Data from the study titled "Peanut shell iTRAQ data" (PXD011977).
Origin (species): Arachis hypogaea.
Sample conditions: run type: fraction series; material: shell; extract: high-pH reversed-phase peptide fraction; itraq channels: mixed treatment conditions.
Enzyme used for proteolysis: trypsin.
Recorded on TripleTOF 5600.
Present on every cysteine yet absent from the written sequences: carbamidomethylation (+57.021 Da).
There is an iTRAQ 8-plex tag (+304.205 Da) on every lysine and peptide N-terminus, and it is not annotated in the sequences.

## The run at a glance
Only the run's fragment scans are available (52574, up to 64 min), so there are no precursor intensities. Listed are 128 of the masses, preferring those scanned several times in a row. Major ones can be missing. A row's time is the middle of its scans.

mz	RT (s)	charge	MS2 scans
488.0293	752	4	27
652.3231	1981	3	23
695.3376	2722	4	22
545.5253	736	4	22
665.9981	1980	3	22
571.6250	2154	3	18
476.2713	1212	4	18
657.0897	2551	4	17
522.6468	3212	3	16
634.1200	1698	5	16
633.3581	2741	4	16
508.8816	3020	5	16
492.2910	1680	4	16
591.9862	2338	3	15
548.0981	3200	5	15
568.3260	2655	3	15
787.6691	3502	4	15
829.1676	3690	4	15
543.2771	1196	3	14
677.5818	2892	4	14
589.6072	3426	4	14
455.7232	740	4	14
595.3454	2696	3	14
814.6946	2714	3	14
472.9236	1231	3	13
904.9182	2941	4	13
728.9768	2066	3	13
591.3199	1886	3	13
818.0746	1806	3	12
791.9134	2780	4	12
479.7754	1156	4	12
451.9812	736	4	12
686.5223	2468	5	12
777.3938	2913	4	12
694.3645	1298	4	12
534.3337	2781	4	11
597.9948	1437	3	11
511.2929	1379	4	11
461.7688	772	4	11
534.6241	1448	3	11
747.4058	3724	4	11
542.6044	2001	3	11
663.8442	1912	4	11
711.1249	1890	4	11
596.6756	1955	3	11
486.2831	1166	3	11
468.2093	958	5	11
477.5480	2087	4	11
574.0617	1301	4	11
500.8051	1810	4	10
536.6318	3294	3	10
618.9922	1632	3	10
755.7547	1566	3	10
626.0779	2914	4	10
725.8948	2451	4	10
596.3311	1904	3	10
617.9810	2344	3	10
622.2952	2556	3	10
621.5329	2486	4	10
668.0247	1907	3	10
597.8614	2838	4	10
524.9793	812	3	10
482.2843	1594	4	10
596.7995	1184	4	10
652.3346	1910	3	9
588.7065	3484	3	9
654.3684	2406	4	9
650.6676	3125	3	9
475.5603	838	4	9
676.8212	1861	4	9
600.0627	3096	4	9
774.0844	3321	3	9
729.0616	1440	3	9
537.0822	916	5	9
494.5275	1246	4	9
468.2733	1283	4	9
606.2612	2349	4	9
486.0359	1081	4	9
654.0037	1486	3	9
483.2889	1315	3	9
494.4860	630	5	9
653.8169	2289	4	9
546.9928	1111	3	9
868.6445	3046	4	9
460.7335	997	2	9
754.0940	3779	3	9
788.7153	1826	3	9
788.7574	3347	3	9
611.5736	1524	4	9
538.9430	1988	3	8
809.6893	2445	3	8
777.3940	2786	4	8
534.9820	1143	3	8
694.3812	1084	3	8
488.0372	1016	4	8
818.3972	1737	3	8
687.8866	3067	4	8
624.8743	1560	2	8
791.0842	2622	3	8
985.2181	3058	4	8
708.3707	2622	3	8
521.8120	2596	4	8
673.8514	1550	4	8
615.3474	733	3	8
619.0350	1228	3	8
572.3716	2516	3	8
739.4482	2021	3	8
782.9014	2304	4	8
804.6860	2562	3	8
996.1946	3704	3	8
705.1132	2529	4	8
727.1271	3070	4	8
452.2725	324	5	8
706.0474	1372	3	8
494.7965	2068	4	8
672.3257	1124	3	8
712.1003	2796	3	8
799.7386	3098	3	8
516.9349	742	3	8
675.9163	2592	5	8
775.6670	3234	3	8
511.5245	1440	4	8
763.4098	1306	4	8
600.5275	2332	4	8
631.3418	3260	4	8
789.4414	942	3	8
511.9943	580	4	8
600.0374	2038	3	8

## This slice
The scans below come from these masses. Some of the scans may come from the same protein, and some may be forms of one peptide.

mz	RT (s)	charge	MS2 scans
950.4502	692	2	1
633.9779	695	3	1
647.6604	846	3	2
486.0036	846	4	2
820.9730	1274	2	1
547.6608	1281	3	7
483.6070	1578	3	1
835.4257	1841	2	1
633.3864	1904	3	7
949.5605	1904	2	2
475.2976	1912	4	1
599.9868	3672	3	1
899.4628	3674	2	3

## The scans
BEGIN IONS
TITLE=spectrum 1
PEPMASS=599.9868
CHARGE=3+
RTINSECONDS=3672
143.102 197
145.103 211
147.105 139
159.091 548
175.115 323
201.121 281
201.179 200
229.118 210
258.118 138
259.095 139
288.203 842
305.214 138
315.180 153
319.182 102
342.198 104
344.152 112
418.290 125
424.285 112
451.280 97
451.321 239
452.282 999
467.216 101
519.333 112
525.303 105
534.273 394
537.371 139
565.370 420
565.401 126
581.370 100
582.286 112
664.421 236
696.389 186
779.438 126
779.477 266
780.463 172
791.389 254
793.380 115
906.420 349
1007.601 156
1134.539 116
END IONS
Peak identities: 288.203 = y2 | 534.273 = y4 | 791.389 = y6 | 906.420 = y7 | 1134.539 = y9 | 452.282 = b1 | 565.370 = b2 | 424.285 = a1 | 537.371 = a2 | 229.118 = int. DI | 159.091 = Imm-W | 305.214 = cleaved tag
Peptide: FLVDIDAWMDLR
Certainty: 0.99
Next best: none
From: dihydroneopterin aldolase (Ahy_A02g005739, A0A445E7U6)

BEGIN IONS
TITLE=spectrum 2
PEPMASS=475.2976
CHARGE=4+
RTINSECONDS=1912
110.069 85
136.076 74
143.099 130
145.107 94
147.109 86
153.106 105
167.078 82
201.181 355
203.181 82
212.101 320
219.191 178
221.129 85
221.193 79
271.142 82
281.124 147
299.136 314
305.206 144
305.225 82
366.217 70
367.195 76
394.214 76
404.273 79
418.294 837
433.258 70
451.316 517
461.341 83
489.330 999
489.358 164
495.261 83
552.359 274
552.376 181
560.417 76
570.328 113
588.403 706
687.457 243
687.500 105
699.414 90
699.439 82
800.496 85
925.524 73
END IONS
Peak identities: 451.316 = y1 | 552.359 = y2 | 699.439 = y3 | 800.496 = y4 | 418.294 = b1 | 489.330 = b2 | 588.403 = b3 | 687.457 = b4 | 461.341 = a2 | 560.417 = a3 | 212.101 = int. PN | 281.124 = int. PNS-H2O | 299.136 = int. PNS
Peptide: IAVVPNSLTFTK
Certainty: 0.99
Next best: none
From: Subtilisin-like protease (Ahy_B04g073487, A0A444ZQI7)

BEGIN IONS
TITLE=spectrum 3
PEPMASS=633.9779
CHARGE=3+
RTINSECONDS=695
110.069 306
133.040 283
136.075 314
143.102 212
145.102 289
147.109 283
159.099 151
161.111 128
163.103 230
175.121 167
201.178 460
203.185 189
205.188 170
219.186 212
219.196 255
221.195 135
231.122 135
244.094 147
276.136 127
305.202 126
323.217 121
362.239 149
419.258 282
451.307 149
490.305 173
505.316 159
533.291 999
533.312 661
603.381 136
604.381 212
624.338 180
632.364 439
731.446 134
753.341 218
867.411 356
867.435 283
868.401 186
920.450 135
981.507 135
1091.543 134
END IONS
Peak identities: 175.121 = y1 | 753.341 = y6 | 867.411 = y7 | 362.239 = b1 | 419.258 = b2 | 533.291 = b3 | 632.364 = b4 | 920.450 = b6
Peptide: GGNVCQINEFQSSR
Certainty: 0.99
Next best: none
From: Subtilisin-like protease (Ahy_B04g073487, A0A444ZQI7)

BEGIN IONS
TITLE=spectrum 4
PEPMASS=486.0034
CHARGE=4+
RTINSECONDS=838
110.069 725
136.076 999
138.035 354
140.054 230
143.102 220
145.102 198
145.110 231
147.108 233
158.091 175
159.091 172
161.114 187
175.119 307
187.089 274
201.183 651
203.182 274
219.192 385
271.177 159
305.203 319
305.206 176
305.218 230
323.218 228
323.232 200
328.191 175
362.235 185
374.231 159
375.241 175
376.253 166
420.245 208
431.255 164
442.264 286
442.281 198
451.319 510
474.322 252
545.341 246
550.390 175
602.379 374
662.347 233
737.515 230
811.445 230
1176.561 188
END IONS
Peak identities: 175.119 = y1 | 375.241 = y3 | 545.341 = y5 | 442.264 = b1 | 662.347 = b3 | 158.091 = y1-NH3 | 271.177 = y2-NH3 | 110.069 = Imm-H | 136.076 = Imm-Y
Peptide: HYGVGQNDYGAVSLR via the M+1 peak
Certainty: 0.25
Next best: HYGVGQN[Deamidated]DYGAVSLR 0.10; something else 0.65
From: Sec16 Sec23-binding domain-containing protein (Ahy_A03g016018, A0A445E1Z9), if the peptide is right

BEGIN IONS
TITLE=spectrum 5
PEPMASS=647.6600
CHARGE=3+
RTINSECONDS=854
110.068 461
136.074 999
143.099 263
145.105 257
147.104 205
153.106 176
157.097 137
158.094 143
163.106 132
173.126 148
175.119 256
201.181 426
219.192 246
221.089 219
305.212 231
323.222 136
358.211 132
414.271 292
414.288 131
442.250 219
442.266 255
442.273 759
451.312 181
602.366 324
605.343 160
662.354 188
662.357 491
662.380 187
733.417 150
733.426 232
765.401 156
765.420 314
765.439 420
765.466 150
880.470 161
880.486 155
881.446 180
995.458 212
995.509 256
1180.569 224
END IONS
Peak identities: 175.119 = y1 | 602.366 = y6 | 765.420 = y7 | 880.470 = y8 | 1180.569 = y11 | 442.273 = b1 | 605.343 = b2 | 662.357 = b3 | 158.094 = y1-NH3 | 358.211 = y3-NH3 | 414.271 = a1 | 157.097 = int. GV | 136.074 = Imm-Y | 305.212 = cleaved tag
Peptide: HYGVGQN[Deamidated]DYGAVSLR
Certainty: 0.60
Next best: HYGVGQNDYGAVSLR via the M+1 peak 0.20; HYGVGQ[Deamidated]NDYGAVSLR 0.15
From: Sec16 Sec23-binding domain-containing protein (Ahy_A03g016018, A0A445E1Z9)

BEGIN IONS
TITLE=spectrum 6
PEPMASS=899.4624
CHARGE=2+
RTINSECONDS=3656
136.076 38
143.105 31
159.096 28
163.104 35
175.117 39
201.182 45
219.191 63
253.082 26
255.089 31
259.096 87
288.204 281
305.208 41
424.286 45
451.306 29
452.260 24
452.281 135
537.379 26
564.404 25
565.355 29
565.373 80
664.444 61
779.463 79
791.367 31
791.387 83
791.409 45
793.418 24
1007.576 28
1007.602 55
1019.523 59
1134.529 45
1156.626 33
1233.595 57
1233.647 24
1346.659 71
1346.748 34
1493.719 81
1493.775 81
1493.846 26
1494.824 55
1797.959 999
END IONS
The same neutral mass as scan 1, at another charge and at about the same time. Recurring here: that scan's b1, b2, y2, y6 and y9.
Peak identities: 175.117 = y1 | 288.204 = y2 | 791.387 = y6 | 1134.529 = y9 | 1233.595 = y10 | 1346.659 = y11 | 452.281 = b1 | 565.373 = b2 | 664.444 = b3 | 779.463 = b4 | 1007.576 = b6 | 424.286 = a1 | 537.379 = a2 | 1797.959 = precursor
Peptide: FLVDIDAWMDLR
Certainty: 0.99
Next best: none
From: dihydroneopterin aldolase (Ahy_A02g005739, A0A445E7U6)

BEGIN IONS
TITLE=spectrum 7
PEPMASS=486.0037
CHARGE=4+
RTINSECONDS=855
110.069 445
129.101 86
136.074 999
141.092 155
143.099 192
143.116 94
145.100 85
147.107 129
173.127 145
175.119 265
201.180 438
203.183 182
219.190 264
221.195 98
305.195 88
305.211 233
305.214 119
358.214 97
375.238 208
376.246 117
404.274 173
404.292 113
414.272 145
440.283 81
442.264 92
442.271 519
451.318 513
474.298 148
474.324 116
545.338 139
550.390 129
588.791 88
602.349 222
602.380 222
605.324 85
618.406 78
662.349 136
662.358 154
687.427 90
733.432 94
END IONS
Peak identities: 175.119 = y1 | 375.238 = y3 | 474.298 = y4 | 545.338 = y5 | 442.271 = b1 | 605.324 = b2 | 662.358 = b3 | 358.214 = y3-NH3 | 414.272 = a1 | 110.069 = Imm-H | 136.074 = Imm-Y | 305.211 = cleaved tag
Peptide: HYGVGQNDYGAVSLR via the M+1 peak
Certainty: 0.80
Next best: HYGVGQN[Deamidated]DYGAVSLR 0.15
From: Sec16 Sec23-binding domain-containing protein (Ahy_A03g016018, A0A445E1Z9)

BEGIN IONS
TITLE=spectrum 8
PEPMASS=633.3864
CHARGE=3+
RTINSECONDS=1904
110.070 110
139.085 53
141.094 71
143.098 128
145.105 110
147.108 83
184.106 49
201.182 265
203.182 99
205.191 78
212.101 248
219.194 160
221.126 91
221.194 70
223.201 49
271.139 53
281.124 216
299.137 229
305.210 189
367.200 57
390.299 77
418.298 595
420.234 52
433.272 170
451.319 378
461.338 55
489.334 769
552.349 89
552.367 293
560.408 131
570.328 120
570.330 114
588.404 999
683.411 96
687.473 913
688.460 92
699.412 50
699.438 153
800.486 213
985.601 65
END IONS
The same neutral mass as scan 2, at another charge and at about the same time. Recurring here: that scan's b1, b2, b3, b4, y1, y2, y3 and y4.
Peak identities: 451.319 = y1 | 552.367 = y2 | 699.438 = y3 | 800.486 = y4 | 418.298 = b1 | 489.334 = b2 | 588.404 = b3 | 687.473 = b4 | 985.601 = b7 | 390.299 = a1 | 461.338 = a2 | 560.408 = a3 | 212.101 = int. PN | 281.124 = int. PNS-H2O | 299.137 = int. PNS
Peptide: IAVVPNSLTFTK
Certainty: 0.99
Next best: none
From: Subtilisin-like protease (Ahy_B04g073487, A0A444ZQI7)

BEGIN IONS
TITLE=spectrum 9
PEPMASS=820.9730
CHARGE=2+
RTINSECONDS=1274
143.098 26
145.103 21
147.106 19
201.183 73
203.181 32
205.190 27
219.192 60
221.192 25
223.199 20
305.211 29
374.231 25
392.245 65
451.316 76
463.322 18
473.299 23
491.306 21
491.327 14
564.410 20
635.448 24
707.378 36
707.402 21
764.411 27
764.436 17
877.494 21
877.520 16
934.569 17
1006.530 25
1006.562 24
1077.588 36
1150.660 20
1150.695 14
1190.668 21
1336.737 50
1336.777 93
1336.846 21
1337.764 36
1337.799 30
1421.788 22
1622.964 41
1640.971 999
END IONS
Peak identities: 451.316 = y1 | 564.410 = y2 | 635.448 = y3 | 934.569 = y6 | 1150.660 = y8 | 392.245 = b1 | 491.306 = b2 | 707.378 = b4 | 764.411 = b5 | 877.494 = b6 | 1006.530 = b7 | 1077.588 = b8 | 1190.668 = b9 | 473.299 = b2-H2O | 463.322 = a2 | 1640.971 = precursor | 305.211 = cleaved tag
Peptide: SVSEGLEALK
Certainty: 0.99
Next best: none
From: Subtilisin-like protease (Ahy_B04g073487, A0A444ZQI7)

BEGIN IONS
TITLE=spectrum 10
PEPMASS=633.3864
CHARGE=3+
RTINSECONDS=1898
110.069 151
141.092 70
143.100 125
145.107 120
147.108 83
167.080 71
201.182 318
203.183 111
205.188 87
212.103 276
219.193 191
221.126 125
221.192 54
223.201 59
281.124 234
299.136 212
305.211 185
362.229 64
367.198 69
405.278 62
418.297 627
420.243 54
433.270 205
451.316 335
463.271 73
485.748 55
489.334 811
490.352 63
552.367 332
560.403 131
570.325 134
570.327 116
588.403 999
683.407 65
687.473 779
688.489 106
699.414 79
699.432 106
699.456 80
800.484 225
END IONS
The same precursor as scan 8 and at about the same time. Shared peaks include that scan's b1, b2, b3, b4, y1, y2, y3 and y4.
Peak identities: 451.316 = y1 | 552.367 = y2 | 699.432 = y3 | 800.484 = y4 | 418.297 = b1 | 489.334 = b2 | 588.403 = b3 | 687.473 = b4 | 560.403 = a3 | 212.103 = int. PN | 281.124 = int. PNS-H2O | 299.136 = int. PNS | 305.211 = cleaved tag
Peptide: IAVVPNSLTFTK
Certainty: 0.99
Next best: none
From: Subtilisin-like protease (Ahy_B04g073487, A0A444ZQI7)

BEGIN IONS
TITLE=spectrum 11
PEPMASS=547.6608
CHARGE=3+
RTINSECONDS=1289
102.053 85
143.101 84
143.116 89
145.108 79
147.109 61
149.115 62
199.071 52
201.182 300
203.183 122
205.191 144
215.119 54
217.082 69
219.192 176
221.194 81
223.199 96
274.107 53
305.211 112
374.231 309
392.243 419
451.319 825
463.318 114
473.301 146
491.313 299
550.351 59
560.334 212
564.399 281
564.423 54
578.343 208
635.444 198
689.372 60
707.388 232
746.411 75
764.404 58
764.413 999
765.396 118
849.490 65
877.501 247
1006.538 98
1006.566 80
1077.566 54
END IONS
Same neutral mass as scan 9, at another charge and at about the same time. Recurring here: scan 9's b4, b5, b6, b7, b8, y1, y2 and y3.
Peak identities: 451.319 = y1 | 564.399 = y2 | 635.444 = y3 | 392.243 = b1 | 491.313 = b2 | 578.343 = b3 | 707.388 = b4 | 764.413 = b5 | 877.501 = b6 | 1006.538 = b7 | 1077.566 = b8 | 374.231 = y4-NH3(2+) | 473.301 = b2-H2O | 560.334 = b3-H2O | 689.372 = b4-H2O | 746.411 = b5-H2O | 463.318 = a2 | 550.351 = a3 | 199.071 = int. SE-H2O | 217.082 = int. SE | 305.211 = cleaved tag
Peptide: SVSEGLEALK
Certainty: 0.99
Next best: none
From: Subtilisin-like protease (Ahy_B04g073487, A0A444ZQI7)

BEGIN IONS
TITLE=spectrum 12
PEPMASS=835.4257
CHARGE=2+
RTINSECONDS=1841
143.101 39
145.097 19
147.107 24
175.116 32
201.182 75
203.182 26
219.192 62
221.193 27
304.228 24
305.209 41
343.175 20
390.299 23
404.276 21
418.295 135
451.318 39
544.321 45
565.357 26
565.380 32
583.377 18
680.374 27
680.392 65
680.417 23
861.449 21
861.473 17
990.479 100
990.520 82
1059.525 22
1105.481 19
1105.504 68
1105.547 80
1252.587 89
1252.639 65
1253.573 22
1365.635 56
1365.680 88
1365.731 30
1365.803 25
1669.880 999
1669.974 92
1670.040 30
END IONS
Peak identities: 175.116 = y1 | 544.321 = y6 | 861.449 = y9 | 990.479 = y10 | 1105.504 = y11 | 1252.587 = y12 | 418.295 = b1 | 565.357 = b2 | 680.392 = b3 | 343.175 = y4-NH3 | 390.299 = a1 | 305.209 = cleaved tag
Peptide: LFN[Deamidated]ETSEALGGAR
Certainty: 0.99
Next best: none
From: Sec16 Sec23-binding domain-containing protein (Ahy_A03g016018, A0A445E1Z9)

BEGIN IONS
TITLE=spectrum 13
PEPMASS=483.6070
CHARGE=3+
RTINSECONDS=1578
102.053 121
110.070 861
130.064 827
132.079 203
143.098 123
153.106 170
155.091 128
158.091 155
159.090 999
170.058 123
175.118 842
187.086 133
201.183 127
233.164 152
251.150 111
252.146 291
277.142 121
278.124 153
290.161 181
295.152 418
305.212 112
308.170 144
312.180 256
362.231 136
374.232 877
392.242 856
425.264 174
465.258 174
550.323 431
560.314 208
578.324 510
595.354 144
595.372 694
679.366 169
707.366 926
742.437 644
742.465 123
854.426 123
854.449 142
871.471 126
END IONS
Peak identities: 175.118 = y1 | 312.180 = y2 | 425.264 = y3 | 595.372 = y5 | 742.437 = y6 | 871.471 = y7 | 392.242 = b1 | 578.324 = b2 | 707.366 = b3 | 854.426 = b4 | 158.091 = y1-NH3 | 295.152 = y2-NH3 | 465.258 = y4-NH3 | 854.449 = y7-NH3 | 560.314 = b2-H2O | 550.323 = a2 | 679.366 = a3 | 251.150 = int. LH | 308.170 = int. GLH | 102.053 = Imm-E | 110.070 = Imm-H | 159.090 = Imm-W | 305.212 = cleaved tag
Peptide: SWEFLGLHR
Certainty: 0.99
Next best: none
From: Subtilisin-like protease (Ahy_B04g073487, A0A444ZQI7)

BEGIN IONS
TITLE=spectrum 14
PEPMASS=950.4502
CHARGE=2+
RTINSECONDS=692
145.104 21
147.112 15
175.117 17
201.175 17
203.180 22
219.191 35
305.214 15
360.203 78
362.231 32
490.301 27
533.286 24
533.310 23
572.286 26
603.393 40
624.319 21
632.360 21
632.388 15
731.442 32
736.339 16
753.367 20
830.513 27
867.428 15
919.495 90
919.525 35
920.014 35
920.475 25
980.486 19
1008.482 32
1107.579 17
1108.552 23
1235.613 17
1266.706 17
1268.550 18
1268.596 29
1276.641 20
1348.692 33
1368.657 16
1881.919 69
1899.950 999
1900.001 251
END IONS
Same neutral mass as scan 3, in a different charge state and at about the same time. The peaks in common include that scan's b1, b4 and y1.
Peak identities: 175.117 = y1 | 624.319 = y5 | 753.367 = y6 | 980.486 = y8 | 1108.552 = y9 | 1268.550 = y10 | 362.231 = b1 | 533.310 = b3 | 632.360 = b4 | 920.475 = b6 | 1276.641 = b9 | 736.339 = y6-NH3 | 1899.950 = precursor | 305.214 = cleaved tag
Peptide: GGNVCQINEFQSSR
Certainty: 0.90
Next best: none
From: Subtilisin-like protease (Ahy_B04g073487, A0A444ZQI7)

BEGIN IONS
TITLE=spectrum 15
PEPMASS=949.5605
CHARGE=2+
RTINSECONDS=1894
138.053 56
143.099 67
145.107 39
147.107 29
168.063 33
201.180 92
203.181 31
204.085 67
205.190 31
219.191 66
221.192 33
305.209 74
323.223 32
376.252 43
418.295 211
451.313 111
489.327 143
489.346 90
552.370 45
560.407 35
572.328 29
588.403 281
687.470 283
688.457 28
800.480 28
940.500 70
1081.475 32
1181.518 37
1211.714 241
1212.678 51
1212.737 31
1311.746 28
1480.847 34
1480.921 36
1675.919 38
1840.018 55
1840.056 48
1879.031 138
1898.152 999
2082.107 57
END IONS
The same neutral mass as scan 8, in a different charge state and at about the same time. Recurring here: that scan's b1, b2, b3, b4, y1, y2 and y4.
Peak identities: 451.313 = y1 | 552.370 = y2 | 800.480 = y4 | 1211.714 = y8 | 1480.847 = y11 | 418.295 = b1 | 489.327 = b2 | 588.403 = b3 | 687.470 = b4 | 560.407 = a3 | 1898.152 = precursor
Peptide: IAVVPNSLTFTK
Certainty: 0.99
Next best: none
From: Subtilisin-like protease (Ahy_B04g073487, A0A444ZQI7)

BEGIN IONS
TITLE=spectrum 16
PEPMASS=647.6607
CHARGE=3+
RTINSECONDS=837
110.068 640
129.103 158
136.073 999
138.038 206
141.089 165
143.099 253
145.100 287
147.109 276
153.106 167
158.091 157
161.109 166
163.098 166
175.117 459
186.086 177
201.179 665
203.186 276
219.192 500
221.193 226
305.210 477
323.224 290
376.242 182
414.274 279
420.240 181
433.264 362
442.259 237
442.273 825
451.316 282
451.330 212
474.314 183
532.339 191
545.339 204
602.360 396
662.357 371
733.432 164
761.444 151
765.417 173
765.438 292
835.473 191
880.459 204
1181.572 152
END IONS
Peak identities: 175.117 = y1 | 545.339 = y5 | 602.360 = y6 | 765.417 = y7 | 880.459 = y8 | 442.273 = b1 | 662.357 = b3 | 158.091 = y1-NH3 | 414.274 = a1 | 110.068 = Imm-H | 136.073 = Imm-Y | 305.210 = cleaved tag
Peptide: HYGVGQNDYGAVSLR via the M+1 peak
Certainty: 0.60
Next best: HYGVGQN[Deamidated]DYGAVSLR 0.20; something else 0.20
From: Sec16 Sec23-binding domain-containing protein (Ahy_A03g016018, A0A445E1Z9)

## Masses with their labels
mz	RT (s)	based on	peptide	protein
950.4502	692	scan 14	GGNVCQINEFQSSR	Subtilisin-like protease (A0A444ZQI7)
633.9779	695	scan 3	GGNVCQINEFQSSR	Subtilisin-like protease (A0A444ZQI7)
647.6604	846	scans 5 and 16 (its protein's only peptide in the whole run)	HYGVGQNDYGAVSLR via the M+1 peak (uncertain)	Sec16 Sec23-binding domain-containing protein (A0A445E1Z9) (rests on one peptide)
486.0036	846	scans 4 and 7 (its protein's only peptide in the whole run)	HYGVGQNDYGAVSLR via the M+1 peak (uncertain)	Sec16 Sec23-binding domain-containing protein (A0A445E1Z9) (rests on one peptide)
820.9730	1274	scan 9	SVSEGLEALK	Subtilisin-like protease (A0A444ZQI7)
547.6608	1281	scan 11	SVSEGLEALK	Subtilisin-like protease (A0A444ZQI7)
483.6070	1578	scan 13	SWEFLGLHR	Subtilisin-like protease (A0A444ZQI7)
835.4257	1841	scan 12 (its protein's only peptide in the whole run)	LFN[Deamidated]ETSEALGGAR	Sec16 Sec23-binding domain-containing protein (A0A445E1Z9) (rests on one peptide)
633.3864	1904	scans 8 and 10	IAVVPNSLTFTK	Subtilisin-like protease (A0A444ZQI7)
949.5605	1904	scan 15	IAVVPNSLTFTK	Subtilisin-like protease (A0A444ZQI7)
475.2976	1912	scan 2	IAVVPNSLTFTK	Subtilisin-like protease (A0A444ZQI7)
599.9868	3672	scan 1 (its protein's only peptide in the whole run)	FLVDIDAWMDLR	dihydroneopterin aldolase (A0A445E7U6) (rests on one peptide)
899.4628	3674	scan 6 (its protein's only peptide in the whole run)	FLVDIDAWMDLR	dihydroneopterin aldolase (A0A445E7U6) (rests on one peptide)

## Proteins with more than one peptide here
- Scans 2, 3, 8, 9, 10, 11, 13, 14 and 15: 4 peptides of Subtilisin-like protease (Ahy_B04g073487, A0A444ZQI7). These scans cover residues 120-128, 174-187, 435-444 and 735-746 of its 792 residues.
- Scans 5, 7, 12 and 16: 2 peptides of Sec16 Sec23-binding domain-containing protein (Ahy_A03g016018, A0A445E1Z9). These scans cover residues 341-355 and 1019-1031 of its 1117 residues. Scan 4 may belong here too.